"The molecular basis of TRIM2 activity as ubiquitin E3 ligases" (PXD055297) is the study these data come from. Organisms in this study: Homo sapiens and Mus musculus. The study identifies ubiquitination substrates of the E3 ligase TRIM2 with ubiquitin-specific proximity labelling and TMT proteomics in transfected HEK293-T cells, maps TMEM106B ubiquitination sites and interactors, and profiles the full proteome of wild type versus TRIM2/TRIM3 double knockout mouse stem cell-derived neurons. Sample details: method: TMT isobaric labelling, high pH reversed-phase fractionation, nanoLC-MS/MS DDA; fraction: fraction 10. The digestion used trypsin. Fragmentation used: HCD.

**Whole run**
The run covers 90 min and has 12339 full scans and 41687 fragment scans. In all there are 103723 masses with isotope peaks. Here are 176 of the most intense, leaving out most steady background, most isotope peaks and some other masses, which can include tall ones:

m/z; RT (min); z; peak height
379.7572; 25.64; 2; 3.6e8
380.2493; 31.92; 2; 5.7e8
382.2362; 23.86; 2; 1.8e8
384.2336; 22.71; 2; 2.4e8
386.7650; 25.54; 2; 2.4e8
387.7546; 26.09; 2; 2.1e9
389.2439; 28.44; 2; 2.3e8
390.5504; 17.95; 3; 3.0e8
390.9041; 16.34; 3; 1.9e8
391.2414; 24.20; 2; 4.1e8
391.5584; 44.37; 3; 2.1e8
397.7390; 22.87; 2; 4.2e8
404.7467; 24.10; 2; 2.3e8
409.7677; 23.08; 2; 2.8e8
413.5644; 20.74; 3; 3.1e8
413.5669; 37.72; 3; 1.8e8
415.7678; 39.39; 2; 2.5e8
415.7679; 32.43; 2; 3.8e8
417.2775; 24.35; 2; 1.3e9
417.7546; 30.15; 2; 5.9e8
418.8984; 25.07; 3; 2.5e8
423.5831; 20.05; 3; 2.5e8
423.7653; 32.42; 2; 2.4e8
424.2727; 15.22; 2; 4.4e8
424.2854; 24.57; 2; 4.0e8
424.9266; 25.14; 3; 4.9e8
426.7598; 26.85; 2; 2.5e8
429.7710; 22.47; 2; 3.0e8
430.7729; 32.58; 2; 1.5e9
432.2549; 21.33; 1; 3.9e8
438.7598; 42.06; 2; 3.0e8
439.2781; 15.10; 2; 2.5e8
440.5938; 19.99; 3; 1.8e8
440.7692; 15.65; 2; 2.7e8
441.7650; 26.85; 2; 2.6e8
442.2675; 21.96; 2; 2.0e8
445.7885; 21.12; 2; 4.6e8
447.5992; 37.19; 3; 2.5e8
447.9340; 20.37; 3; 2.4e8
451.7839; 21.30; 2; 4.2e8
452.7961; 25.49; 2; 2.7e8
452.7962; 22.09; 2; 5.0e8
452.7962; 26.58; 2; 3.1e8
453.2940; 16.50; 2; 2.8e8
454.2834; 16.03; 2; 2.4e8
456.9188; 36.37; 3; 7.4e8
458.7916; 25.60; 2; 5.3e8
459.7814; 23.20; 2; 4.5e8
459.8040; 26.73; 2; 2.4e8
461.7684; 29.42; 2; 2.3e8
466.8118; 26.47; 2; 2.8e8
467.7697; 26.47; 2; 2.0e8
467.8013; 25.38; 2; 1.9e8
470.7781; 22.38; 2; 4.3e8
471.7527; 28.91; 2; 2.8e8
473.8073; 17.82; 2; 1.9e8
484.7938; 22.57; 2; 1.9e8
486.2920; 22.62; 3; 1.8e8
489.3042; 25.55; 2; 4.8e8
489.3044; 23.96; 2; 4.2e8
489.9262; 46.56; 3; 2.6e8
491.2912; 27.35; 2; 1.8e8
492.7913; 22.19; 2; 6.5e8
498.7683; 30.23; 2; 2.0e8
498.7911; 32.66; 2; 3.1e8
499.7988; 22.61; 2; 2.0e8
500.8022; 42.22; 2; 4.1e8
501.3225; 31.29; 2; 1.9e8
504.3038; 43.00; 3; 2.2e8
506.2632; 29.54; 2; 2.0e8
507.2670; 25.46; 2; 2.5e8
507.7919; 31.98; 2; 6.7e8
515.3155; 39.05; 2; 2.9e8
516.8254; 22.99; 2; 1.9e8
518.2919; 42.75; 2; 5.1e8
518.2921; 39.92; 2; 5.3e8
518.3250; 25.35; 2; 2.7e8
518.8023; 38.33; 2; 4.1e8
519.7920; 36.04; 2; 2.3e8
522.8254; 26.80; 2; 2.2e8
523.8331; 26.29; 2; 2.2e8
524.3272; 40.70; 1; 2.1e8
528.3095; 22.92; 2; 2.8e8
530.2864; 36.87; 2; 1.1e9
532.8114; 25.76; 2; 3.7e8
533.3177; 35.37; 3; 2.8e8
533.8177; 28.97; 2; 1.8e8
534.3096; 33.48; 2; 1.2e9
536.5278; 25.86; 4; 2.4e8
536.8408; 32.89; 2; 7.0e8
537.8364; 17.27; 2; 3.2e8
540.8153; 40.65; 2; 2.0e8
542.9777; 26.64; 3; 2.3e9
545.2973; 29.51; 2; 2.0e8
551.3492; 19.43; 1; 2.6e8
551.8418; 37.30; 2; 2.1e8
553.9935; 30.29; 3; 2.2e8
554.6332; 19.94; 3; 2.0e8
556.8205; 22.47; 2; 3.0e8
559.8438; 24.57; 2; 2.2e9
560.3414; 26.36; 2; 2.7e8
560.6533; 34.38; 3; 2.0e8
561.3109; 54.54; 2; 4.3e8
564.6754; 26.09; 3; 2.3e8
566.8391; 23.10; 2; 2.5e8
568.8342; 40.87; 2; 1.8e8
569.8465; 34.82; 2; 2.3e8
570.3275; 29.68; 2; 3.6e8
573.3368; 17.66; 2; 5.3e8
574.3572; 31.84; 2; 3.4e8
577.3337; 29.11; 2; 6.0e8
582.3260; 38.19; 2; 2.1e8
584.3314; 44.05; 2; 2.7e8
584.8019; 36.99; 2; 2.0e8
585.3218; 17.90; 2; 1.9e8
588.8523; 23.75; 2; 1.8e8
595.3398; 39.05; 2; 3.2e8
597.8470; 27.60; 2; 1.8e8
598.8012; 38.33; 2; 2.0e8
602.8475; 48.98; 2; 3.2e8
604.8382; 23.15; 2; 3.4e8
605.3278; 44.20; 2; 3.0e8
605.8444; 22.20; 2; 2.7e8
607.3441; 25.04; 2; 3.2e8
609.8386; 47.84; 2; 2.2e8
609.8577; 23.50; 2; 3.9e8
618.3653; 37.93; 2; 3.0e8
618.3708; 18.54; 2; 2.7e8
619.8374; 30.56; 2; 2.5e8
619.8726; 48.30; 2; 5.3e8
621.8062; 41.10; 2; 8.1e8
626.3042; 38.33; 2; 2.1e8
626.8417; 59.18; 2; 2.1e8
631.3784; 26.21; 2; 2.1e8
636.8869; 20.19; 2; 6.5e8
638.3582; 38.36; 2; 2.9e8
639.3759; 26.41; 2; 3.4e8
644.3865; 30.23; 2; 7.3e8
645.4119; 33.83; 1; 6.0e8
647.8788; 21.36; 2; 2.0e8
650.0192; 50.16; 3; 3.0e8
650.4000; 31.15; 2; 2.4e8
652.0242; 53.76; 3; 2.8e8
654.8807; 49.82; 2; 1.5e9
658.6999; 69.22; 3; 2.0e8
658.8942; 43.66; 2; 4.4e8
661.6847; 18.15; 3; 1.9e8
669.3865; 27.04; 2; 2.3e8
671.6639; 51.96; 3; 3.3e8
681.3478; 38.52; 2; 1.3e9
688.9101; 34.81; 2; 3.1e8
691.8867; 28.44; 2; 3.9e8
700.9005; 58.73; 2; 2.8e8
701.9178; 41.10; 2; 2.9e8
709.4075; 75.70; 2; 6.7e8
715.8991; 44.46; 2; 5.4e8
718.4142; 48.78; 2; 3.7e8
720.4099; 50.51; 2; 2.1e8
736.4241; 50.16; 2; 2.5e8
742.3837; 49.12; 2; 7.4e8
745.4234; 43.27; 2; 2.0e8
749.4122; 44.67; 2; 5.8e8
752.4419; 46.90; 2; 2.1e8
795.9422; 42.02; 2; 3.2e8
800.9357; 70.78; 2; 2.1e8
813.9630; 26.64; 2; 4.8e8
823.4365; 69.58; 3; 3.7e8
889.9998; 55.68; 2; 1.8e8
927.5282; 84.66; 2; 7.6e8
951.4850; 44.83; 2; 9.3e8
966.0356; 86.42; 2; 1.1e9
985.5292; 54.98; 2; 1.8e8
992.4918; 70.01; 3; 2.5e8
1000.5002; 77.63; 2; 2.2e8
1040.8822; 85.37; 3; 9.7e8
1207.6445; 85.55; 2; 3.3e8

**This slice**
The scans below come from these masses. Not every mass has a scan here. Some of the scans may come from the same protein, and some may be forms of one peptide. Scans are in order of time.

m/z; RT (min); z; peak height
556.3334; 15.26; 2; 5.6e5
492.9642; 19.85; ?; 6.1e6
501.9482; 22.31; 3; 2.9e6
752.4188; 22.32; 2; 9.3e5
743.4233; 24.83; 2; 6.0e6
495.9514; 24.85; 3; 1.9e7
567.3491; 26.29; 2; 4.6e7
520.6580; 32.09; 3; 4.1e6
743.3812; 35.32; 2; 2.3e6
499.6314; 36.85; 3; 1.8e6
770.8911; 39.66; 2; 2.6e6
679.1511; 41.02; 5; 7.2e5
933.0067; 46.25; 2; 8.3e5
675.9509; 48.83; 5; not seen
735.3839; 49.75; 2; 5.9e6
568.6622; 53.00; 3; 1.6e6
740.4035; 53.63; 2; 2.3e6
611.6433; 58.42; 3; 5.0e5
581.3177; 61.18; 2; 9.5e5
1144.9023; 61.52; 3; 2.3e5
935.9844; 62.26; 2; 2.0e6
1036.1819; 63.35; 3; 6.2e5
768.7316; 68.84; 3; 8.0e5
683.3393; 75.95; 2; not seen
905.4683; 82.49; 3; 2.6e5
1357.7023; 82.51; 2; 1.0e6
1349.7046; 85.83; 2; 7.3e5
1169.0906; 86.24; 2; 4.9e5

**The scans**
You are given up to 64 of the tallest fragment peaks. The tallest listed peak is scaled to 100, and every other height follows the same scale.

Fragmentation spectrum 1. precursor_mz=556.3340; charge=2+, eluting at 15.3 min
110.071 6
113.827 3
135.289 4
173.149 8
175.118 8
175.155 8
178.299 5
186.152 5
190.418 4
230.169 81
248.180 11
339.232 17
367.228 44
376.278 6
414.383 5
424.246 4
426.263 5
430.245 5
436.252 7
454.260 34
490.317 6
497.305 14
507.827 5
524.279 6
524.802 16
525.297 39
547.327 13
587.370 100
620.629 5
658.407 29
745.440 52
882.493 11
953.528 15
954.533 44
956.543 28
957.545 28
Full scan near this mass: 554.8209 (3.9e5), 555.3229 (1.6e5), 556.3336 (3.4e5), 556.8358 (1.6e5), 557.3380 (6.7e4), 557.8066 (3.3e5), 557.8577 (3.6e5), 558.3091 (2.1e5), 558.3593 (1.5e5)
Ion assignments: 376.28 [y1 +K(tmt)]; 490.32 [y3 +GG]; 587.37 [y4 +P]; 658.41 [y5 +A]; 745.44 [y6 +S]; 367.23 [b1 +(tmt)-H]; 454.26 [b2 +S]; 525.30 [b3 +A]; 436.25 [b2-H2O]; 339.23 [a1]; 426.26 [a2]; 497.31 [a3]; 547.33 [precursor-H2O 2+]; 110.07 [Imm-H]; 230.17 [tag ion]
ID: (tmt)-HSAPGGK(tmt)
Match probability: 95%
Competing matches: n/a
Source protein: MAP7 domain-containing protein 2 (Map7d2, A2AG50)

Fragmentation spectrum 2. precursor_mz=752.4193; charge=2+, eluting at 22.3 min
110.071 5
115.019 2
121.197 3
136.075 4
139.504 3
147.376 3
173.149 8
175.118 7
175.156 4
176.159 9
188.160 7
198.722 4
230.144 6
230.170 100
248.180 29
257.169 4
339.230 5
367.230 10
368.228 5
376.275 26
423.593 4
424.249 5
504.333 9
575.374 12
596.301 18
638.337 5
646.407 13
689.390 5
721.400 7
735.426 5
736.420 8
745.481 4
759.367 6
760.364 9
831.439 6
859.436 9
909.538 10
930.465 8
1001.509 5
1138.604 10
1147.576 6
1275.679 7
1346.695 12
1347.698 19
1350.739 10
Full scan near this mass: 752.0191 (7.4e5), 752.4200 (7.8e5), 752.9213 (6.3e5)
Ion assignments: 376.28 [y1 +K(tmt)]; 504.33 [y2 +Q]; 575.37 [y3 +A]; 646.41 [y4 +A]; 745.48 [y5 +V]; 367.23 [b1 +(tmt)-H]; 424.25 [b2 +G]; 596.30 [b4 +GD]; 759.37 [b5 +Y]; 339.23 [a1]; 110.07 [Imm-H]; 136.08 [Imm-Y]; 230.17 [tag ion]
ID: (tmt)-HGGDYVAAQK(tmt)
Match probability: 99%
Competing matches: n/a
Source protein: Protein OSCP1 (Oscp1, Q8BHW2)

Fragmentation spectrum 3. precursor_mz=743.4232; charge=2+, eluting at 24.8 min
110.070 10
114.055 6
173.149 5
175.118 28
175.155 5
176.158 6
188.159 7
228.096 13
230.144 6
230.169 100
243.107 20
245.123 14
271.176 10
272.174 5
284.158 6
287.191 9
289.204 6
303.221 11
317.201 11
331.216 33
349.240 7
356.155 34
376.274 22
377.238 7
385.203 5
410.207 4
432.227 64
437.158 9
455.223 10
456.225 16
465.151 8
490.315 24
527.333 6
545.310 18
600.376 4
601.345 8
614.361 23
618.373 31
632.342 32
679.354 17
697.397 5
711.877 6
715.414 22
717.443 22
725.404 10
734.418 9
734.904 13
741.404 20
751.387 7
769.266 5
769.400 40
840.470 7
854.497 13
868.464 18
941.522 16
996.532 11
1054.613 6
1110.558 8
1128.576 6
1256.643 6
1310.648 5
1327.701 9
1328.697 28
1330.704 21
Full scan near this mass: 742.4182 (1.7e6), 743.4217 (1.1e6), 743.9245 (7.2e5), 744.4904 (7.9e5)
Ion assignments: 376.27 [y1 +K(tmt)]; 490.32 [y2 +N]; 618.37 [y3 +Q]; 717.44 [y4 +V]; 854.50 [y5 +H]; 941.52 [y6 +S]; 1054.61 [y7 +L]; 317.20 [b1 +(tmt)-S]; 432.23 [b2 +D]; 545.31 [b3 +L]; 632.34 [b4 +S]; 769.40 [b5 +H]; 385.20 [b5 2+]; 868.46 [b6 +V]; 996.53 [b7 +Q]; 1110.56 [b8 +N]; 601.35 [y3-NH3]; 751.39 [b5-H2O]; 289.20 [a1]; 741.40 [a5]; 840.47 [a6]; 734.42 [precursor-H2O 2+]; 734.90 [precursor-NH3 2+]; 243.11 [int(QN)]; 110.07 [Imm-H]; 230.17 [tag ion]
ID: (tmt)-SDLSHVQNK(tmt)
Match probability: 99%
Competing matches: n/a
Source protein: Heterogeneous nuclear ribonucleoprotein R (HNRNPR, O43390, Homo sapiens) (or a close relative)

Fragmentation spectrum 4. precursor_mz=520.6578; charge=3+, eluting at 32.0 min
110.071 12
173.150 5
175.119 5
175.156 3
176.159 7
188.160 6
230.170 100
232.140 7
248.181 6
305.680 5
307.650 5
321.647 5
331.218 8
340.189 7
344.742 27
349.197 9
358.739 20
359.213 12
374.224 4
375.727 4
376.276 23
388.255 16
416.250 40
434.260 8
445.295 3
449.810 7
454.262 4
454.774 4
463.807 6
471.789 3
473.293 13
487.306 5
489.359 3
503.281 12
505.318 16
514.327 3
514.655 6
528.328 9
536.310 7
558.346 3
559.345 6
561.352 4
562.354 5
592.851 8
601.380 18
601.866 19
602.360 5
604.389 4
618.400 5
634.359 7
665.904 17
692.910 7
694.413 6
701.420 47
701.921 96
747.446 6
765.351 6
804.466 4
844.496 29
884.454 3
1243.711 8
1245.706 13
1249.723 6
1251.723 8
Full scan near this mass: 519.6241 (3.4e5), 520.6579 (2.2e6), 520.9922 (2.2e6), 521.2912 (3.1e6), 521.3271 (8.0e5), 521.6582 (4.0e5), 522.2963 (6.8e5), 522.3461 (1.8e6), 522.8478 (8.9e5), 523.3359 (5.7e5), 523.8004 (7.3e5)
Ion assignments: 376.28 [y1 +K(tmt)]; 489.36 [y2 +I]; 618.40 [y3 +E]; 747.45 [y4 +E]; 374.22 [y4 2+]; 844.50 [y5 +P]; 601.38 [y6 2+ +K(tmt)]; 359.21 [b1 +(tmt)-E]; 358.74 [b2 2+ +K(tmt)]; 471.79 [b4 2+ +PE]; 536.31 [b5 2+ +E]; 592.85 [b6 2+ +I]; 331.22 [a1]; 514.66 [precursor-H2O 3+]; 230.17 [tag ion]
ID: (tmt)-EK(tmt)PEEIK(tmt)
Match probability: 80%
Competing matches: (tmt)-EPK(tmt)ELEK(tmt) (confidence 15%); (tmt)-EK(tmt)IPEEK(tmt) (confidence 5%)
Different peptides fit this precursor.
Source protein: Integrin beta-8 (Itgb8, Q0VBD0), if the peptide is right

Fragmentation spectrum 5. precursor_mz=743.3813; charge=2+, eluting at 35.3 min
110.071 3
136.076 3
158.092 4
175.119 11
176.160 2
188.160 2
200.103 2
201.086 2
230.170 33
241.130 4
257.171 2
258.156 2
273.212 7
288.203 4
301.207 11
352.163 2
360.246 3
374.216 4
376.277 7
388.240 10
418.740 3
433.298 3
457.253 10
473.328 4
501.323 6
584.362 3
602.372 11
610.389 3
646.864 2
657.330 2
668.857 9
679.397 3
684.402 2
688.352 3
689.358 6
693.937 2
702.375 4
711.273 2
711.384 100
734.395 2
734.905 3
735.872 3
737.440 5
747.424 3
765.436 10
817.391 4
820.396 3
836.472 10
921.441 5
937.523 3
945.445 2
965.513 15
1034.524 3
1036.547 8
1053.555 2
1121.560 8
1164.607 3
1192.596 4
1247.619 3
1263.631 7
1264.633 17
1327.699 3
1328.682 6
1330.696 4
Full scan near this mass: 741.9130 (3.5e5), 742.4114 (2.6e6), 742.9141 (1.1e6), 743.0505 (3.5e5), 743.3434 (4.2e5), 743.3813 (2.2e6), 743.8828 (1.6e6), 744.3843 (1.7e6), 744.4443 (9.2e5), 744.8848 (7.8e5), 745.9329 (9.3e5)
Ion assignments: 175.12 [y1 +R]; 301.21 [b1 +(tmt)-A]; 388.24 [b2 +S]; 501.32 [b3 +L]; 602.37 [b4 +T]; 765.44 [b5 +Y]; 836.47 [b6 +A]; 965.51 [b7 +E]; 1036.55 [b8 +A]; 1164.61 [b9 +Q]; 158.09 [y1-NH3]; 258.16 [y2-CH4SO]; 457.25 [y4-CH4SO]; 657.33 [y6-CH4SO]; 352.16 [y6-H2O 2+]; 820.40 [y7-CH4SO]; 921.44 [y8-CH4SO]; 1034.52 [y9-CH4SO]; 1121.56 [y10-CH4SO]; 584.36 [b4-H2O]; 747.42 [b5-H2O]; 273.21 [a1]; 360.25 [a2]; 473.33 [a3]; 737.44 [a5]; 937.52 [a7]; 711.38 [precursor-CH4SO 2+]; 136.08 [Imm-Y]; 230.17 [tag ion]
ID: (tmt)-ASLTYAEAQM(ox)R
Match probability: 99%
Competing matches: n/a
Source protein: Exosome complex exonuclease RRP44 (Dis3, Q9CSH3)

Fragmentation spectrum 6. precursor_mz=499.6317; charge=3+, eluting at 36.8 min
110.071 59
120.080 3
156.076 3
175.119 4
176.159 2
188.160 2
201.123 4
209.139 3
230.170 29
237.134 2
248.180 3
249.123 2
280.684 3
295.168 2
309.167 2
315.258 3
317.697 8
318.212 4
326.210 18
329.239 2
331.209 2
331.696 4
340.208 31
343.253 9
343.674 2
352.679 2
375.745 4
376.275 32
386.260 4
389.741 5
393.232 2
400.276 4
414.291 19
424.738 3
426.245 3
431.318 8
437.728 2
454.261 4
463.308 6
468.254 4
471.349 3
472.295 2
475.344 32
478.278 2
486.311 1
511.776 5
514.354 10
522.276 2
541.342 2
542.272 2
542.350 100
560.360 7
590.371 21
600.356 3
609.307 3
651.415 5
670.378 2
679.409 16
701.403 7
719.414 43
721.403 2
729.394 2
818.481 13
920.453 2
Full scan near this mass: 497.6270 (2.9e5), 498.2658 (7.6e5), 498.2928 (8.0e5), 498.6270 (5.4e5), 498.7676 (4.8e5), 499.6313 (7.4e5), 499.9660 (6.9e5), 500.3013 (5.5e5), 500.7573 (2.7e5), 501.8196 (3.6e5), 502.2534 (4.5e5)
Ion assignments: 376.28 [y1 +K(tmt)]; 475.34 [y2 +V]; 590.37 [y3 +D]; 719.41 [y4 +E]; 818.48 [y5 +V]; 478.28 [y6 2+ +H]; 343.25 [b1 +(tmt)-I]; 414.29 [b2 +A]; 542.35 [b3 +Q]; 679.41 [b4 +H]; 340.21 [b4 2+]; 389.74 [b5 2+ +V]; 454.26 [b6 2+ +E]; 511.78 [b7 2+ +D]; 701.40 [y4-H2O]; 331.70 [b4-NH3 2+]; 315.26 [a1]; 514.35 [a3]; 651.42 [a4]; 209.14 [int(HV-CO)]; 237.13 [int(HV)]; 110.07 [Imm-H]; 230.17 [tag ion]
ID: (tmt)-IAQHVEDVK(tmt)
Match probability: 99%
Competing matches: n/a
Source protein: Syntaxin-2 (Stx2, Q00262)

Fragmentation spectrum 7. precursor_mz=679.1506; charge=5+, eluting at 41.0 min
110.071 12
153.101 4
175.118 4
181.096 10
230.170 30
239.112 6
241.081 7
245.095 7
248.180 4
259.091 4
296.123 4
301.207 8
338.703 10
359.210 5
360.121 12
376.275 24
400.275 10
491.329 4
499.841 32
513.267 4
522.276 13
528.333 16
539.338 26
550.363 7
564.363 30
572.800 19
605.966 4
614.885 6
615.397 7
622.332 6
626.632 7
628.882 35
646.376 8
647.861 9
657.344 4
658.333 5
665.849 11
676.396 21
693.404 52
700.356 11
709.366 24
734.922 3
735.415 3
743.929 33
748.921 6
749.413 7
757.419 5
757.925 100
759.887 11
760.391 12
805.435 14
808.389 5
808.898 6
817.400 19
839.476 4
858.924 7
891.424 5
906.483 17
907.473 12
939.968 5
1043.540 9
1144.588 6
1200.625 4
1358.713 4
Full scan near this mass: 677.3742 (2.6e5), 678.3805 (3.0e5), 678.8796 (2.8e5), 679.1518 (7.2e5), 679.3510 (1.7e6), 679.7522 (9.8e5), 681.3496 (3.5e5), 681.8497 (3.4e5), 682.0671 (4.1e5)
Ion assignments: 376.28 [y1 +K(tmt)]; 539.34 [y2 +Y]; 676.40 [y3 +H]; 338.70 [y3 2+]; 805.44 [y4 +E]; 906.48 [y5 +T]; 1043.54 [y6 +H]; 522.28 [y6 2+]; 1144.59 [y7 +T]; 572.80 [y7 2+]; 622.33 [y8 2+ +V]; 665.85 [y9 2+ +S]; 709.37 [y10 2+ +S]; 759.89 [y11 2+ +T]; 817.40 [y12 2+ +D]; 626.63 [y14 3+ +PM(ox)]; 301.21 [b1 +(tmt)-A]; 400.28 [b2 +V]; 528.33 [b3 +Q]; 499.84 [b5 2+ +LK(tmt)]; 564.36 [b6 2+ +E]; 628.88 [b7 2+ +E]; 693.40 [b8 2+ +E]; 757.93 [b9 2+ +E]; 513.27 [y6-H2O 2+]; 700.36 [y10-H2O 2+]; 491.33 [b5-NH3 2+]; 748.92 [b9-H2O 2+]; 749.41 [b9-NH3 2+]; 239.11 [int(TH)]; 241.08 [int(EE-H2O)]; 245.10 [int(PM(ox))]; 259.09 [int(EE)]; 360.12 [int(PM(ox)D)]; 110.07 [Imm-H]; 230.17 [tag ion]; 760.39 [y11 2+ 13C]
ID: (tmt)-AVQLK(tmt)EEEEPM(ox)DTSSVTHTEHYK(tmt)
Match probability: 90%
Competing matches: (tmt)-AVQLK(tmt)EEEEP(ox)MDTSSVTHTEHYK(tmt) (confidence 10%)
Too few site-determining ions to place the modification firmly.
Source protein: Heterogeneous nuclear ribonucleoprotein R (HNRNPR, O43390, Homo sapiens)

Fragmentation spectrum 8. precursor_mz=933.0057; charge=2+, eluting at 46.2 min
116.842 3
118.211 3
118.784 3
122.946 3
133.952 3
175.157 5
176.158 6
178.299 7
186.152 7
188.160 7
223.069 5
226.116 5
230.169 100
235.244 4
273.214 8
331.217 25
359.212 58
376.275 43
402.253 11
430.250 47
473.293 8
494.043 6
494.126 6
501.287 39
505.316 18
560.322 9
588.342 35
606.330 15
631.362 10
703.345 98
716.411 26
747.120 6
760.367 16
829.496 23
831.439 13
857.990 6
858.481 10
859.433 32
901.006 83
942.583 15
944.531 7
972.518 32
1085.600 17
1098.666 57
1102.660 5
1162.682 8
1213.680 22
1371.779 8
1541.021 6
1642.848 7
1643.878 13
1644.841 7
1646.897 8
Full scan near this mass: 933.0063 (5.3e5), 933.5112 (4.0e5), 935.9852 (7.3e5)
Ion assignments: 376.28 [y1 +K(tmt)]; 505.32 [y2 +E]; 359.21 [b1 +(tmt)-E]; 430.25 [b2 +A]; 501.29 [b3 +A]; 703.35 [b5 +SN(deam)]; 760.37 [b6 +G]; 859.43 [b7 +V]; 972.52 [b8 +L]; 1085.60 [b9 +I]; 716.41 [y4-CH4SO]; 829.50 [y5-CH4SO]; 942.58 [y6-CH4SO]; 1098.67 [y8-CH4SO]; 331.22 [a1]; 402.25 [a2]; 473.29 [a3]; 831.44 [a7]; 901.01 [precursor-CH4SO 2+]; 230.17 [tag ion]
ID: (tmt)-EAASN(deam)GVLIQM(ox)EK(tmt)
Match probability: 98%
Competing matches: n/a
Source protein: Cerebellin-1 (Cbln1, Q9R171)

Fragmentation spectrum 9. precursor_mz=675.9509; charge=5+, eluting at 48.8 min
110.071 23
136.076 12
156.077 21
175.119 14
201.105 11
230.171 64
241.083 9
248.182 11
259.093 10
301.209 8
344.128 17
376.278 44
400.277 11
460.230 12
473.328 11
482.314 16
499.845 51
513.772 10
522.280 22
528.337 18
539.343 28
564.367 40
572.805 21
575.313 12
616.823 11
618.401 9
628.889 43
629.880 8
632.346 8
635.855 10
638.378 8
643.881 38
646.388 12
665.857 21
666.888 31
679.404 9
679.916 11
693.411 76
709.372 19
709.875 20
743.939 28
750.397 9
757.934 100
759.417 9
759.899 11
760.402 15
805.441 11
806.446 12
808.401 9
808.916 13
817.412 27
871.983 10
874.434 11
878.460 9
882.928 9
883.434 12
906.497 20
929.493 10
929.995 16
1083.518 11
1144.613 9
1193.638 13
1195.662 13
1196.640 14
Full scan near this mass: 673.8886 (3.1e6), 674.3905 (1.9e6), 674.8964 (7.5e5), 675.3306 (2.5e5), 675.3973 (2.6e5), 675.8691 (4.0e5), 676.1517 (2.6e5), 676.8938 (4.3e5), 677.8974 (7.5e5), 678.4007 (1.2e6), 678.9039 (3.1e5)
Against scan 7, this peptide measures about 16.00 Da lighter. Shared peaks include scan 7's y5, y6 2+, y7, y7 2+, y9 2+, y10 2+, y11 2+ and y12 2+.
Ion assignments: 376.28 [y1 +K(tmt)]; 539.34 [y2 +Y]; 805.44 [y4 +EH]; 906.50 [y5 +T]; 522.28 [y6 2+ +H]; 1144.61 [y7 +T]; 572.81 [y7 2+]; 665.86 [y9 2+ +SV]; 709.37 [y10 2+ +S]; 759.90 [y11 2+ +T]; 817.41 [y12 2+ +D]; 882.93 [y13 2+ +M]; 301.21 [b1 +(tmt)-A]; 400.28 [b2 +V]; 528.34 [b3 +Q]; 499.85 [b5 2+ +LK(tmt)]; 564.37 [b6 2+ +E]; 628.89 [b7 2+ +E]; 693.41 [b8 2+ +E]; 757.93 [b9 2+ +E]; 871.98 [b11 2+ +PM]; 929.49 [b12 2+ +D]; 513.77 [y6-NH3 2+]; 808.40 [y12-H2O 2+]; 241.08 [int(EE-H2O)]; 259.09 [int(EE)]; 344.13 [int(PMD)]; 110.07 [Imm-H]; 136.08 [Imm-Y]; 230.17 [tag ion]; 709.88 [y10 2+ 13C]; 760.40 [y11 2+ 13C]; 883.43 [y13 2+ 13C]; 930.00 [b12 2+ 13C]
ID: (tmt)-AVQLK(tmt)EEEEPMDTSSVTHTEHYK(tmt)
Match probability: 99%
Competing matches: n/a
Source protein: Heterogeneous nuclear ribonucleoprotein R (HNRNPR, O43390, Homo sapiens)

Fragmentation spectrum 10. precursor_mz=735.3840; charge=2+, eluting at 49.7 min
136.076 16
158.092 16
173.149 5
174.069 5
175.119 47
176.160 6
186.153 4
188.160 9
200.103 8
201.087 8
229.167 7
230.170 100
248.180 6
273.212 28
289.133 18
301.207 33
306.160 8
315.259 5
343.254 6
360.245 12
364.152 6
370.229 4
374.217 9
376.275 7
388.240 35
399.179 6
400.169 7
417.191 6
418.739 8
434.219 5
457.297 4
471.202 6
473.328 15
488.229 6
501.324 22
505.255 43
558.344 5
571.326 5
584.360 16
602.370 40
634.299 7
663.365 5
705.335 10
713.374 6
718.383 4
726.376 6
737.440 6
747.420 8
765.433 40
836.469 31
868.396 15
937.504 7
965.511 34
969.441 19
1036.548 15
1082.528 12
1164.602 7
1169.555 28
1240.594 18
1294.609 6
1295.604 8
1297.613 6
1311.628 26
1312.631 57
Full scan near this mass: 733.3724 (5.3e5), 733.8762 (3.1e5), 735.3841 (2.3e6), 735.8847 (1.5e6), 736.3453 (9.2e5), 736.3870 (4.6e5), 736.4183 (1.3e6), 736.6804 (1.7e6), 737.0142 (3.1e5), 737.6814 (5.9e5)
Compared with scan 5, this peptide measures about 15.99 Da lighter. Recurring here: scan 5's b3, b4, b5, b6, b7, b8, b9 and y1.
Ion assignments: 175.12 [y1 +R]; 306.16 [y2 +M]; 434.22 [y3 +Q]; 505.26 [y4 +A]; 634.30 [y5 +E]; 705.34 [y6 +A]; 868.40 [y7 +Y]; 969.44 [y8 +T]; 1082.53 [y9 +L]; 1169.56 [y10 +S]; 301.21 [b1 +(tmt)-A]; 388.24 [b2 +S]; 501.32 [b3 +L]; 602.37 [b4 +T]; 765.43 [b5 +Y]; 836.47 [b6 +A]; 965.51 [b7 +E]; 1036.55 [b8 +A]; 1164.60 [b9 +Q]; 158.09 [y1-NH3]; 289.13 [y2-NH3]; 417.19 [y3-NH3]; 488.23 [y4-NH3]; 370.23 [b2-H2O]; 584.36 [b4-H2O]; 747.42 [b5-H2O]; 273.21 [a1]; 360.25 [a2]; 473.33 [a3]; 737.44 [a5]; 726.38 [precursor-H2O 2+]; 200.10 [int(AQ)]; 201.09 [int(AE)]; 364.15 [int(YAE)]; 136.08 [Imm-Y]; 230.17 [tag ion]
ID: (tmt)-ASLTYAEAQMR
Match probability: 99%
Competing matches: n/a
Source protein: Exosome complex exonuclease RRP44 (Dis3, Q9CSH3)

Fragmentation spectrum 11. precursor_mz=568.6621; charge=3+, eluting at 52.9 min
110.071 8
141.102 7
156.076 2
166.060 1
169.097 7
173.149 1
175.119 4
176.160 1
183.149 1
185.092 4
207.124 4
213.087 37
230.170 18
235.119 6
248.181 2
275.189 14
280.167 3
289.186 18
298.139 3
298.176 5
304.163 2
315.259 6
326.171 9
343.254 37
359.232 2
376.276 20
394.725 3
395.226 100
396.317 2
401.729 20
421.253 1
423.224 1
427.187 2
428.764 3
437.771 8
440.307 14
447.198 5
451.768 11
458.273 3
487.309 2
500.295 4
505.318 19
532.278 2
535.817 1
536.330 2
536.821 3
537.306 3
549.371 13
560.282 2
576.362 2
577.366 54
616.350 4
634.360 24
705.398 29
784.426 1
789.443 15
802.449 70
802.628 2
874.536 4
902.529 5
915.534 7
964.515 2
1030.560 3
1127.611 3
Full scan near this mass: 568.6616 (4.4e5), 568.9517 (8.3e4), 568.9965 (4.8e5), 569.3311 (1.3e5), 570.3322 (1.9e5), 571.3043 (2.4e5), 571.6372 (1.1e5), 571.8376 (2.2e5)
Ion assignments: 376.28 [y1 +K(tmt)]; 505.32 [y2 +E]; 634.36 [y3 +E]; 705.40 [y4 +A]; 802.45 [y5 +P]; 401.73 [y5 2+]; 915.53 [y6 +L]; 458.27 [y6 2+]; 1030.56 [y7 +D]; 1127.61 [y8 +P]; 343.25 [b1 +(tmt)-L]; 440.31 [b2 +P]; 577.37 [b3 +H]; 289.19 [b3 2+]; 789.44 [b5 +PD]; 395.23 [b5 2+]; 902.53 [b6 +L]; 451.77 [b6 2+]; 500.30 [b7 2+ +P]; 535.82 [b8 2+ +A]; 487.31 [y2-H2O]; 616.35 [y3-H2O]; 315.26 [a1]; 549.37 [a3]; 874.54 [a6]; 141.10 [int(PA-CO)]; 169.10 [int(PA)]; 185.09 [int(PD-CO)]; 207.12 [int(PH-CO)]; 213.09 [int(PD)]; 235.12 [int(PH)]; 298.14 [int(PAE)]; 326.17 [int(PDL)]; 423.22 [int(PDLP)]; 447.20 [int(PHPD)]; 560.28 [int(PHPDL)]; 110.07 [Imm-H]; 230.17 [tag ion]
ID: (tmt)-LPHPDLPAEEK(tmt)
Match probability: 99%
Competing matches: n/a
Source protein: Ubiquitin carboxyl-terminal hydrolase 39 (Usp39, Q3TIX9)

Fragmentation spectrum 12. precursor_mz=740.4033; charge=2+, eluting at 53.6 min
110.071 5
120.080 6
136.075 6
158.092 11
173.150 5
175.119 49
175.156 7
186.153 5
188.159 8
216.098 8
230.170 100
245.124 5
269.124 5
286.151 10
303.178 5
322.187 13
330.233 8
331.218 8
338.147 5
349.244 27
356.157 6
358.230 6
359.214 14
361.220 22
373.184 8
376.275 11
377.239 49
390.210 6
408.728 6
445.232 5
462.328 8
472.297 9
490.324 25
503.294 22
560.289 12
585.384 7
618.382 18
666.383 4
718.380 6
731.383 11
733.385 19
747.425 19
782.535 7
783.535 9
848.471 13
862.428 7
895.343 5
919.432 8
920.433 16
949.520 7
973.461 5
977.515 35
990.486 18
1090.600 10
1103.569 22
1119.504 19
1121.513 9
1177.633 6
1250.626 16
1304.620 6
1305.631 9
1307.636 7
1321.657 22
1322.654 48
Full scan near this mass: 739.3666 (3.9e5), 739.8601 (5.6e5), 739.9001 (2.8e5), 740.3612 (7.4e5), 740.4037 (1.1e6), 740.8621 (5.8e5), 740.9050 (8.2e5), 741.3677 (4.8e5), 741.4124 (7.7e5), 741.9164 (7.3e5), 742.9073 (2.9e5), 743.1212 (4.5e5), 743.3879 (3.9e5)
Ion assignments: 175.12 [y1 +R]; 303.18 [y2 +Q]; 390.21 [y3 +S]; 503.29 [y4 +L]; 733.39 [y6 +TE]; 862.43 [y7 +E]; 990.49 [y8 +Q]; 1103.57 [y9 +I]; 377.24 [b1 +(tmt)-F]; 490.32 [b2 +I]; 618.38 [b3 +Q]; 747.43 [b4 +E]; 848.47 [b5 +T]; 977.52 [b6 +E]; 1090.60 [b7 +L]; 1177.63 [b8 +S]; 158.09 [y1-NH3]; 286.15 [y2-NH3]; 373.18 [y3-NH3]; 973.46 [y8-NH3]; 349.24 [a1]; 462.33 [a2]; 949.52 [a6]; 216.10 [int(SQ)]; 120.08 [Imm-F]; 230.17 [tag ion]
ID: (tmt)-FIQETELSQR
Match probability: 99%
Competing matches: n/a
Source protein: Condensin-2 complex subunit H2 (Ncaph2, Q8BSP2)

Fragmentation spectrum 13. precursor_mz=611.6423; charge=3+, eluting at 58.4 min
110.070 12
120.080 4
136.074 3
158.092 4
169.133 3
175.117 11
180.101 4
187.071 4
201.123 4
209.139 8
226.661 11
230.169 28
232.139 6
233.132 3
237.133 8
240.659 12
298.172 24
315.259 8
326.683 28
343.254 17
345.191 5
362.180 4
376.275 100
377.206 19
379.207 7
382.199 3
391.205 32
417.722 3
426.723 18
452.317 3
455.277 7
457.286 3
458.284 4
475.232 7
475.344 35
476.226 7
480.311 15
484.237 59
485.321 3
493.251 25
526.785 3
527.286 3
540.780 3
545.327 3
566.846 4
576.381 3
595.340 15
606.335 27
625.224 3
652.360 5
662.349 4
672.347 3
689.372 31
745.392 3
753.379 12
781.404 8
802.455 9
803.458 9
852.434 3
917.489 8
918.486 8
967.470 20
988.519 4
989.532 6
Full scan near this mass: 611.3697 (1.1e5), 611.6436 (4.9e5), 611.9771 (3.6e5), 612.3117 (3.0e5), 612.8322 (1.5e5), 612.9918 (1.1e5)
Ion assignments: 175.12 [y1 +R]; 232.14 [y2 +G]; 379.21 [y3 +F]; 493.25 [y4 +N]; 606.34 [y5 +I]; 753.38 [y6 +M(ox)]; 343.25 [b1 +(tmt)-I]; 480.31 [b2 +H]; 240.66 [b2 2+]; 595.34 [b3 +D]; 298.17 [b3 2+]; 652.36 [b4 +G]; 326.68 [b4 2+]; 781.40 [b5 +E]; 391.21 [b5 2+]; 852.43 [b6 +A]; 426.72 [b6 2+]; 967.47 [b7 +D]; 484.24 [b7 2+]; 540.78 [b8 2+ +I]; 158.09 [y1-NH3]; 362.18 [y3-NH3]; 476.23 [y4-NH3]; 689.37 [y6-CH4SO]; 802.46 [y7-CH4SO]; 988.52 [y9-CH4SO]; 382.20 [b5-H2O 2+]; 417.72 [b6-H2O 2+]; 475.23 [b7-H2O 2+]; 315.26 [a1]; 452.32 [a2]; 187.07 [int(GE)]; 110.07 [Imm-H]; 120.08 [Imm-F]; 230.17 [tag ion]; 803.46 [y7-CH4SO 13C]
ID: (tmt)-IHDGEADIM(ox)INFGR
Match probability: 99%
Competing matches: n/a
Source protein: 72 kDa type IV collagenase (Mmp2, P33434)

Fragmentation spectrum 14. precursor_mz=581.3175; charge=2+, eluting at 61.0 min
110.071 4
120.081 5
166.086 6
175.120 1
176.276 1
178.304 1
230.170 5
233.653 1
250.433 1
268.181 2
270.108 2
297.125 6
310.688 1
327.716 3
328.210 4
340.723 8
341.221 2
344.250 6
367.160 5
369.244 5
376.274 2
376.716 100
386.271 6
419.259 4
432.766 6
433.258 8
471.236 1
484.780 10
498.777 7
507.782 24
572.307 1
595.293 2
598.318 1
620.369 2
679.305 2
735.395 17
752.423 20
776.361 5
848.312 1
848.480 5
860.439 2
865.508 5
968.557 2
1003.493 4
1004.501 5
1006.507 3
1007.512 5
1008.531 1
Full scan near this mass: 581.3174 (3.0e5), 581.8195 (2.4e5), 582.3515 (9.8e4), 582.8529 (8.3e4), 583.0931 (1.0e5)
Ion assignments: 166.09 [y1 +F]; 297.13 [y2 +M]; 679.31 [y6]; 776.36 [y7 +P]; 386.27 [b1 +(tmt)-R]; 752.42 [b5]; 376.72 [b5 2+]; 865.51 [b6 +I]; 433.26 [b6 2+]; 498.78 [b7 2+ +M]; 620.37 [b4-NH3]; 310.69 [b4-NH3 2+]; 735.40 [b5-NH3]; 848.48 [b6-NH3]; 572.31 [precursor-H2O 2+]; 270.11 [int(PGD)]; 367.16 [int(PPGD)]; 120.08 [Imm-F]; 230.17 [tag ion]
ID: (tmt)-RPPGDIMF
Match probability: 95%
Competing matches: n/a
Source protein: Ubiquitin carboxyl-terminal hydrolase 39 (Usp39, Q3TIX9)

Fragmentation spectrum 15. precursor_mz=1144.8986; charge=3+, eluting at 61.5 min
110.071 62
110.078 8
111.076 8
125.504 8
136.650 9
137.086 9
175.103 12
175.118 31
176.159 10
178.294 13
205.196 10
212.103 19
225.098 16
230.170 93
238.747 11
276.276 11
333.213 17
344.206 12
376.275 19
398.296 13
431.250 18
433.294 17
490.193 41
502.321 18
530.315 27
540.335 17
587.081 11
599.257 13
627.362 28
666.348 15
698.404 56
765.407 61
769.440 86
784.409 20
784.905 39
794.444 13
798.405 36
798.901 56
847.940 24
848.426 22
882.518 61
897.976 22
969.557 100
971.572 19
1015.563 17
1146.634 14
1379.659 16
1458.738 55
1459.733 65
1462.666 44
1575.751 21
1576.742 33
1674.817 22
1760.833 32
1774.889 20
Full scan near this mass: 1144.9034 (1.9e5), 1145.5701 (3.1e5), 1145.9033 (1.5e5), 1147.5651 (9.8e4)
Ion assignments: 175.12 [y1 +R]; 666.35 [y6]; 765.41 [y7 +V]; 540.34 [b3 +(tmt)-PVN]; 627.36 [b4 +S]; 698.40 [b5 +A]; 769.44 [b6 +A]; 882.52 [b7 +L]; 969.56 [b8 +S]; 1458.74 [b12]; 798.41 [b13 2+ +H]; 847.94 [b14 2+ +V]; 1462.67 [y15-CH4SO]; 1575.75 [y16-CH4SO]; 398.30 [a2]; 212.10 [int(PN)]; 490.19 [int(PNYD)]; 110.07 [Imm-H]; 230.17 [tag ion]; 111.08 [Imm-H 13C]; 798.90 [b13 2+ 13C]; 1459.73 [b12 13C]; 1576.74 [y16-CH4SO 13C]
ID: (tmt)-PVNSAALSPNYDHVVLGGGQEAM(ox)DVTTTSTR
Match probability: 90%
Competing matches: n/a
Source protein: Eukaryotic translation initiation factor 3 subunit I (Eif3i, Q9QZD9)

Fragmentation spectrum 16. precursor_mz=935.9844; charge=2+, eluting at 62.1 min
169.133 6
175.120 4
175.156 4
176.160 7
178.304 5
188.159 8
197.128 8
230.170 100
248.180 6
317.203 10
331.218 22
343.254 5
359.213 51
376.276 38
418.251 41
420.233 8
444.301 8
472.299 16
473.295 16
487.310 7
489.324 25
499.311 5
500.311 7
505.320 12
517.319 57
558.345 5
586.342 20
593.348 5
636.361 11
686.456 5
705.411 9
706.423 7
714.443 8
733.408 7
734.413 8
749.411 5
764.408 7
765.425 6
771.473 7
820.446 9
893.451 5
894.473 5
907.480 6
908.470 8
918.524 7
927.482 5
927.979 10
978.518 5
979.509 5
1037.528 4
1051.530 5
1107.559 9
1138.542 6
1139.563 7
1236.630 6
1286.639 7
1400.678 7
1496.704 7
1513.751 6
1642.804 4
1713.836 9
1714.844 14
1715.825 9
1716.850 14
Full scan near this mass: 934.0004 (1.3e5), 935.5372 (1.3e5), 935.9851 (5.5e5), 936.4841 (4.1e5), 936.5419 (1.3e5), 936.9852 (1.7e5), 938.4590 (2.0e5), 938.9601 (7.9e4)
Ion assignments: 376.28 [y1 +K(tmt)]; 505.32 [y2 +E]; 636.36 [y3 +M]; 764.41 [y4 +Q]; 893.45 [y5 +E]; 1051.53 [y7 +SA]; 359.21 [b1 +(tmt)-E]; 472.30 [b2 +L]; 586.34 [b3 +N]; 733.41 [b4 +F]; 820.45 [b5 +S]; 907.48 [b6 +S]; 978.52 [b7 +A]; 1107.56 [b8 +E]; 487.31 [y2-H2O]; 331.22 [a1]; 444.30 [a2]; 558.35 [a3]; 705.41 [a4]; 927.48 [precursor-NH3 2+]; 230.17 [tag ion]; 927.98 [precursor-NH3 2+ 13C]
ID: (tmt)-ELNFSSAEQMEK(tmt)
Match probability: 99%
Competing matches: n/a
Source protein: Retinal rod rhodopsin-sensitive cGMP 3',5'-cyclic phosphodiesterase subunit delta (Pde6d, O55057)

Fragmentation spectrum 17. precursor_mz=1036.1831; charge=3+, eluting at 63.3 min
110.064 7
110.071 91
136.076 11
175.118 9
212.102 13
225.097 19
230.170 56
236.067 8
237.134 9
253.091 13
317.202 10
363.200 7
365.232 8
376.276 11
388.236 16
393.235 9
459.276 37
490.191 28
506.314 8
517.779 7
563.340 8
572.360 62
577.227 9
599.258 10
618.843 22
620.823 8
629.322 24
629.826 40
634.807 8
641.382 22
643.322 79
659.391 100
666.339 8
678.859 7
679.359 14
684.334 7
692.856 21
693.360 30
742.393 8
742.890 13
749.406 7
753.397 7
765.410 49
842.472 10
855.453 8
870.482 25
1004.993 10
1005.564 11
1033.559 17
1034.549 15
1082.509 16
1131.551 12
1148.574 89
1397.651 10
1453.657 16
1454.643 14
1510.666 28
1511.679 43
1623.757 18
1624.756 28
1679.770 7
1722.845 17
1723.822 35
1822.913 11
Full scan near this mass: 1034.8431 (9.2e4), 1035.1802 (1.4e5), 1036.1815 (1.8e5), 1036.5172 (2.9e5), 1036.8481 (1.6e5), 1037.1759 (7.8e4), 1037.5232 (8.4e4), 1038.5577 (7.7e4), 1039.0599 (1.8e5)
Compared with scan 15, the neutral mass is about 326.15 Da lighter. The peaks in common include scan 15's y1, y6 and y7.
Ion assignments: 175.12 [y1 +R]; 363.20 [y3 +ST]; 666.34 [y6 +TTT]; 765.41 [y7 +V]; 1082.51 [y10 +AMD]; 1453.66 [y14]; 1510.67 [y15 +G]; 1623.76 [y16 +L]; 1722.85 [y17 +V]; 317.20 [b1 +(tmt)-S]; 388.24 [b2 +A]; 459.28 [b3 +A]; 572.36 [b4 +L]; 659.39 [b5 +S]; 870.48 [b7 +PN]; 1033.56 [b8 +Y]; 1148.57 [b9 +D]; 643.32 [b10 2+ +H]; 692.86 [b11 2+ +V]; 742.39 [b12 2+ +V]; 641.38 [b5-H2O]; 1131.55 [b9-NH3]; 634.81 [b10-NH3 2+]; 684.33 [b11-NH3 2+]; 212.10 [int(PN)]; 225.10 [int(DH-CO)]; 237.13 [int(HV)]; 253.09 [int(DH)]; 490.19 [int(PNYD)]; 110.07 [Imm-H]; 136.08 [Imm-Y]; 230.17 [tag ion]; 693.36 [b11 2+ 13C]; 742.89 [b12 2+ 13C]; 1511.68 [y15 13C]; 1624.76 [y16 13C]
ID: (tmt)-SAALSPNYDHVVLGGGQEAMDVTTTSTR
Match probability: 99%
Competing matches: n/a
Source protein: Eukaryotic translation initiation factor 3 subunit I (Eif3i, Q9QZD9)

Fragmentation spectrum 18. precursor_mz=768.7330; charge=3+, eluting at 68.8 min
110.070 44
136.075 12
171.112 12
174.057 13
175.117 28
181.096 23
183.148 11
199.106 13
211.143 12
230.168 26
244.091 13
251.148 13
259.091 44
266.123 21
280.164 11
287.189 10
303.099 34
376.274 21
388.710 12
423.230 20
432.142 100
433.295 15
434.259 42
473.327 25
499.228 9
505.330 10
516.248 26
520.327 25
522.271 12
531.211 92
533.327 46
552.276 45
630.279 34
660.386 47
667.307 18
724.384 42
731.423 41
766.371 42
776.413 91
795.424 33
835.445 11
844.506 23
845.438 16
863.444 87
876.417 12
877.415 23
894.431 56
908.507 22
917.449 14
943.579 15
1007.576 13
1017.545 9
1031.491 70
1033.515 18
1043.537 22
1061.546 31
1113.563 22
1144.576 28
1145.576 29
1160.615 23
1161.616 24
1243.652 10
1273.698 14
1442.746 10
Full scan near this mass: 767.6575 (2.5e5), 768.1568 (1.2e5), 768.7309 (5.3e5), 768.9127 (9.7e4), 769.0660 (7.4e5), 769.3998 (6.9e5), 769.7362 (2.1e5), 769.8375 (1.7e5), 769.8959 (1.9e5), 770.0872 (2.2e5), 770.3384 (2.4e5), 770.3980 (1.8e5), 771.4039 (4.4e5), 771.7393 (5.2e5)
Ion assignments: 175.12 [y1 +R]; 423.23 [y3 +TF]; 552.28 [y4 +E]; 667.31 [y5 +D]; 766.37 [y6 +V]; 894.43 [y7 +Q]; 1031.49 [y8 +H]; 516.25 [y8 2+]; 1144.58 [y9 +I]; 1243.65 [y10 +V]; 287.19 [b1 +(tmt)-G]; 434.26 [b2 +F]; 533.33 [b3 +V]; 776.41 [b5 +QD]; 863.44 [b6 +S]; 1061.55 [b8 +PT]; 1160.62 [b9 +V]; 1273.70 [b10 +I]; 876.42 [y7-H2O]; 845.44 [b6-H2O]; 1043.54 [b8-H2O]; 505.33 [a3]; 835.45 [a6]; 171.11 [int(PT-CO)]; 181.10 [int(PT-H2O)]; 199.11 [int(PT)]; 244.09 [int(QD)]; 251.15 [int(IH)]; 266.12 [int(HQ)]; 110.07 [Imm-H]; 230.17 [tag ion]; 1145.58 [y9 13C]; 1161.62 [b9 13C]
ID: (tmt)-GFVQDSPTVIHQVDETFR
Match probability: 99%
Competing matches: n/a
Source protein: Protein OSCP1 (Oscp1, Q8BHW2)

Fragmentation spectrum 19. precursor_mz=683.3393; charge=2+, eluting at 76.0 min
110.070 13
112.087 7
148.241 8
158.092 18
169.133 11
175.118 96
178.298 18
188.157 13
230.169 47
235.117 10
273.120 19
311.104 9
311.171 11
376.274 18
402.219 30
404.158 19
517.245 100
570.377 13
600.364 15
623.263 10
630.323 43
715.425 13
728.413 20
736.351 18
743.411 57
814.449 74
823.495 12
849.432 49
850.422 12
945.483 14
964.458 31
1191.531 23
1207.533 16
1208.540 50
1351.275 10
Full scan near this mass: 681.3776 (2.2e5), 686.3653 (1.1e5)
Ion assignments: 175.12 [y1 +R]; 623.26 [y5]; 736.35 [y6 +L]; 849.43 [y7 +L]; 964.46 [y8 +D]; 402.22 [b2 +(tmt)-GD]; 517.25 [b3 +D]; 630.32 [b4 +L]; 743.41 [b5 +L]; 814.45 [b6 +A]; 945.48 [b7 +M]; 158.09 [y1-NH3]; 273.12 [y2-NH3]; 404.16 [y3-NH3]; 112.09 [Imm-R-NH3]; 230.17 [tag ion]
ID: (tmt)-GDDLLAMMDR
Match probability: 99%
Competing matches: n/a
Source protein: Protein OSCP1 (Oscp1, Q8BHW2)

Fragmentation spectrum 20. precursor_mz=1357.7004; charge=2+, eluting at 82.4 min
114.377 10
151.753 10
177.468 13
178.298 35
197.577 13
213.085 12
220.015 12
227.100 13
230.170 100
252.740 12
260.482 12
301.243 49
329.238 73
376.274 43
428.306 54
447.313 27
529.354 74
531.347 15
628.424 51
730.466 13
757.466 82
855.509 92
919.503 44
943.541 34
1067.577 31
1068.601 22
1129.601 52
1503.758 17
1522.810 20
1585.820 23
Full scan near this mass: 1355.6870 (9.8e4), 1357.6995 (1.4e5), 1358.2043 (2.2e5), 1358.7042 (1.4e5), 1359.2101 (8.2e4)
Ion assignments: 376.27 [y1 +K(tmt)]; 447.31 [y2 +A]; 919.50 [y6]; 329.24 [b1 +(tmt)-V]; 428.31 [b2 +V]; 529.35 [b3 +T]; 628.42 [b4 +V]; 757.47 [b5 +E]; 943.54 [b6 +W]; 1129.60 [b8 +AD]; 855.51 [y6-CH4SO]; 301.24 [a1]; 213.09 [int(DP)]; 230.17 [tag ion]
ID: (tmt)-VVTVEWADPVEEPDPEVM(ox)AK(tmt)
Match probability: 95%
Competing matches: n/a
Source protein: Heterogeneous nuclear ribonucleoprotein R (HNRNPR, O43390, Homo sapiens)

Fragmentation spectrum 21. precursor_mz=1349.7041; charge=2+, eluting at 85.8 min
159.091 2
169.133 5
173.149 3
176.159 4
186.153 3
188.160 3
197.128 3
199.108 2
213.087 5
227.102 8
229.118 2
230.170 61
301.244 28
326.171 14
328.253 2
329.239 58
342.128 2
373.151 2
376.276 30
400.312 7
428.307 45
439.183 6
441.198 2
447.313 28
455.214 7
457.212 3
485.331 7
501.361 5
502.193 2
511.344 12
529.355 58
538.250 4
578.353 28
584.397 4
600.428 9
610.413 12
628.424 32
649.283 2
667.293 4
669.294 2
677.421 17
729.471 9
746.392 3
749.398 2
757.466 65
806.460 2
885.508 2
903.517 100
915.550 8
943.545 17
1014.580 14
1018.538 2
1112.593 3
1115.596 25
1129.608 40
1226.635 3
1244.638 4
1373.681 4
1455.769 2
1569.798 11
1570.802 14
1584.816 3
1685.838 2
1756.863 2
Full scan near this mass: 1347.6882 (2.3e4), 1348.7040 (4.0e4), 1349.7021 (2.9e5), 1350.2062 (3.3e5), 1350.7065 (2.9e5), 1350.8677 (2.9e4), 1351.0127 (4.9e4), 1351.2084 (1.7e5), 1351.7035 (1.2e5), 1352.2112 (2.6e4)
Relative to scan 20, this peptide measures about 15.99 Da lighter. Recurring here: scan 20's b2, b3, b4, b5, b6, b8, y1 and y2. Moved by the same mass: that scan's y6 to 903.52.
Ion assignments: 376.28 [y1 +K(tmt)]; 447.31 [y2 +A]; 578.35 [y3 +M]; 677.42 [y4 +V]; 806.46 [y5 +E]; 903.52 [y6 +P]; 1018.54 [y7 +D]; 1115.60 [y8 +P]; 1244.64 [y9 +E]; 1373.68 [y10 +E]; 1569.80 [y12 +PV]; 329.24 [b1 +(tmt)-V]; 428.31 [b2 +V]; 529.36 [b3 +T]; 628.42 [b4 +V]; 757.47 [b5 +E]; 943.55 [b6 +W]; 1014.58 [b7 +A]; 1129.61 [b8 +D]; 885.51 [y6-H2O]; 1226.64 [y9-H2O]; 511.34 [b3-H2O]; 610.41 [b4-H2O]; 301.24 [a1]; 400.31 [a2]; 501.36 [a3]; 600.43 [a4]; 729.47 [a5]; 915.55 [a6]; 169.13 [int(PV-CO)]; 197.13 [int(PV)]; 199.11 [int(EP-CO)]; 213.09 [int(DP)]; 227.10 [int(EP)]; 229.12 [int(VE)]; 326.17 [int(PVE)]; 342.13 [int(EPD)]; 373.15 [int(WAD)]; 439.18 [int(EPDP)]; 441.20 [int(DPVE)]; 455.21 [int(PVEE)]; 457.21 [int(PEVM)]; 502.19 [int(EWAD)]; 538.25 [int(PDPEV)]; 667.29 [int(PVEEPD)]; 669.29 [int(PDPEVM)]; 159.09 [Imm-W]; 230.17 [tag ion]; 1570.80 [y12 13C]
ID: (tmt)-VVTVEWADPVEEPDPEVMAK(tmt)
Match probability: 99%
Competing matches: n/a
Source protein: Heterogeneous nuclear ribonucleoprotein R (HNRNPR, O43390, Homo sapiens)

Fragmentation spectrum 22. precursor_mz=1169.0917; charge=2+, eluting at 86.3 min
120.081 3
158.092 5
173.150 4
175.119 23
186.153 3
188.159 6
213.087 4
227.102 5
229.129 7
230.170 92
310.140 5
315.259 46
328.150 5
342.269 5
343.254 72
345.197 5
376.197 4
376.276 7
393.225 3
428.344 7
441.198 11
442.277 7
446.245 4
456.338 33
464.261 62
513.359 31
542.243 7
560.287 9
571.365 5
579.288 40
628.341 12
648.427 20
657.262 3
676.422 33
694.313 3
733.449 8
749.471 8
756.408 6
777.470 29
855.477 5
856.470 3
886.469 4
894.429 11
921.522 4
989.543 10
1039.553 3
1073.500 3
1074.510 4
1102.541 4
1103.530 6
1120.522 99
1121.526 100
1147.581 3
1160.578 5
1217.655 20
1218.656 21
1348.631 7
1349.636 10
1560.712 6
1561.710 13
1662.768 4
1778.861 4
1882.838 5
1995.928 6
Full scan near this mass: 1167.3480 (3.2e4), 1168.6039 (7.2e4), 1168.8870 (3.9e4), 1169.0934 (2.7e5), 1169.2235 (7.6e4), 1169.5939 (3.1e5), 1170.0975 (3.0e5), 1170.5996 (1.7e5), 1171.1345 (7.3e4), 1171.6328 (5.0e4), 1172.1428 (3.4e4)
Ion assignments: 175.12 [y1 +R]; 393.23 [y3 +FA]; 464.26 [y4 +A]; 579.29 [y5 +D]; 694.31 [y6 +D]; 894.43 [y8 +TV]; 1120.52 [y10 +PE]; 1348.63 [y12 +LD]; 1560.71 [y14 +PD]; 343.25 [b1 +(tmt)-I]; 456.34 [b2 +I]; 513.36 [b3 +G]; 676.42 [b4 +Y]; 777.47 [b5 +T]; 989.54 [b7 +PD]; 1217.66 [b9 +LD]; 158.09 [y1-NH3]; 229.13 [y2-NH3]; 376.20 [y3-NH3]; 315.26 [a1]; 428.34 [a2]; 648.43 [a4]; 749.47 [a5]; 1160.58 [precursor-NH3 2+]; 213.09 [int(PD)]; 227.10 [int(PE)]; 310.14 [int(PET-H2O)]; 328.15 [int(PET)]; 441.20 [int(PDLD)]; 542.24 [int(PETVD)]; 120.08 [Imm-F]; 230.17 [tag ion]; 1121.53 [y10 13C]; 1218.66 [b9 13C]; 1349.64 [y12 13C]
ID: (tmt)-IIGYTPDLDPETVDDAFAR
Match probability: 99%
Competing matches: n/a
Source protein: 72 kDa type IV collagenase (Mmp2, P33434)
Probably mixed in: (tmt)-DTNPVVFFDVC(cam)ADGEPLGR, 2+, precursor 1169.07. Ions: 442.28 [y4]; 446.25 [b2]; 560.29 [b3]; 628.34 [y6]; 756.41 [b5]; 855.48 [b6]; 1073.50 [y10]

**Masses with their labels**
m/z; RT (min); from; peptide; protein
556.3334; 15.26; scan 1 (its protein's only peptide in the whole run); (tmt)-HSAPGGK(tmt); Map7d2 (rests on one peptide)
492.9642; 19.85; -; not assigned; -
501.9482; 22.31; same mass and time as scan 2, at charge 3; (tmt)-HGGDYVAAQK(tmt); Oscp1
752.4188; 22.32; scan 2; (tmt)-HGGDYVAAQK(tmt); Oscp1
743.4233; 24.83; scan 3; (tmt)-SDLSHVQNK(tmt); HNRNPR (or a close relative)
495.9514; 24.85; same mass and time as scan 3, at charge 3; (tmt)-SDLSHVQNK(tmt); HNRNPR (or a close relative)
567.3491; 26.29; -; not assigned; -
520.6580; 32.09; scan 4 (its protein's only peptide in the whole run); (tmt)-EK(tmt)PEEIK(tmt) (uncertain); Itgb8, if the peptide is right (rests on one peptide)
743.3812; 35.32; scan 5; (tmt)-ASLTYAEAQM(ox)R; Dis3
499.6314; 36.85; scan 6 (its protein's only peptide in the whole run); (tmt)-IAQHVEDVK(tmt); Stx2 (rests on one peptide)
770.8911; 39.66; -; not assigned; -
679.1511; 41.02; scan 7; (tmt)-AVQLK(tmt)EEEEPM(ox)DTSSVTHTEHYK(tmt) (site uncertain); HNRNPR
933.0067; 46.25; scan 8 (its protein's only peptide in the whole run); (tmt)-EAASN(deam)GVLIQM(ox)EK(tmt); Cbln1 (rests on one peptide)
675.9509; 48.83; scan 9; (tmt)-AVQLK(tmt)EEEEPMDTSSVTHTEHYK(tmt); HNRNPR
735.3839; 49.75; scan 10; (tmt)-ASLTYAEAQMR; Dis3
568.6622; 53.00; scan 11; (tmt)-LPHPDLPAEEK(tmt); Usp39
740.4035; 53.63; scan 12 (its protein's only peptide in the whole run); (tmt)-FIQETELSQR; Ncaph2 (rests on one peptide)
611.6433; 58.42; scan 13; (tmt)-IHDGEADIM(ox)INFGR; Mmp2
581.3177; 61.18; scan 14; (tmt)-RPPGDIMF; Usp39
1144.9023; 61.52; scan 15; (tmt)-PVNSAALSPNYDHVVLGGGQEAM(ox)DVTTTSTR; Eif3i
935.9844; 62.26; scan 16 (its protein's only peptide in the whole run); (tmt)-ELNFSSAEQMEK(tmt); Pde6d (rests on one peptide)
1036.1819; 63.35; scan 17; (tmt)-SAALSPNYDHVVLGGGQEAMDVTTTSTR; Eif3i
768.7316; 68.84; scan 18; (tmt)-GFVQDSPTVIHQVDETFR; Oscp1
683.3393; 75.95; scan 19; (tmt)-GDDLLAMMDR; Oscp1
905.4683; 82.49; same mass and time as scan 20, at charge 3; (tmt)-VVTVEWADPVEEPDPEVM(ox)AK(tmt); HNRNPR
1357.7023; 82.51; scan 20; (tmt)-VVTVEWADPVEEPDPEVM(ox)AK(tmt); HNRNPR
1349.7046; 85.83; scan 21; (tmt)-VVTVEWADPVEEPDPEVMAK(tmt); HNRNPR
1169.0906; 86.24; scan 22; (tmt)-IIGYTPDLDPETVDDAFAR; Mmp2

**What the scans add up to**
- Scans 2, 18 and 19: 3 peptides of Protein OSCP1 (Oscp1, Q8BHW2). These scans cover residues 124-141, 223-232 and 369-378 of its 379 residues.
- Scans 3, 7, 9, 20 and 21: 3 peptides of Heterogeneous nuclear ribonucleoprotein R (HNRNPR, O43390, Homo sapiens). These scans cover residues 9-31, 86-94 and 320-339 of its 633 residues. 1 of the peptides could also come from a close relative.
- Scans 11 and 14: 2 peptides of Ubiquitin carboxyl-terminal hydrolase 39 (Usp39, Q3TIX9). These scans cover residues 263-270 and 359-369 of its 564 residues.
- Scans 13 and 22: 2 peptides of 72 kDa type IV collagenase (Mmp2, P33434). These scans cover residues 128-146 and 162-175 of its 662 residues.
- Scans 15 and 17: 2 peptides of Eukaryotic translation initiation factor 3 subunit I (Eif3i, Q9QZD9). These scans cover residues 231-261 of its 325 residues.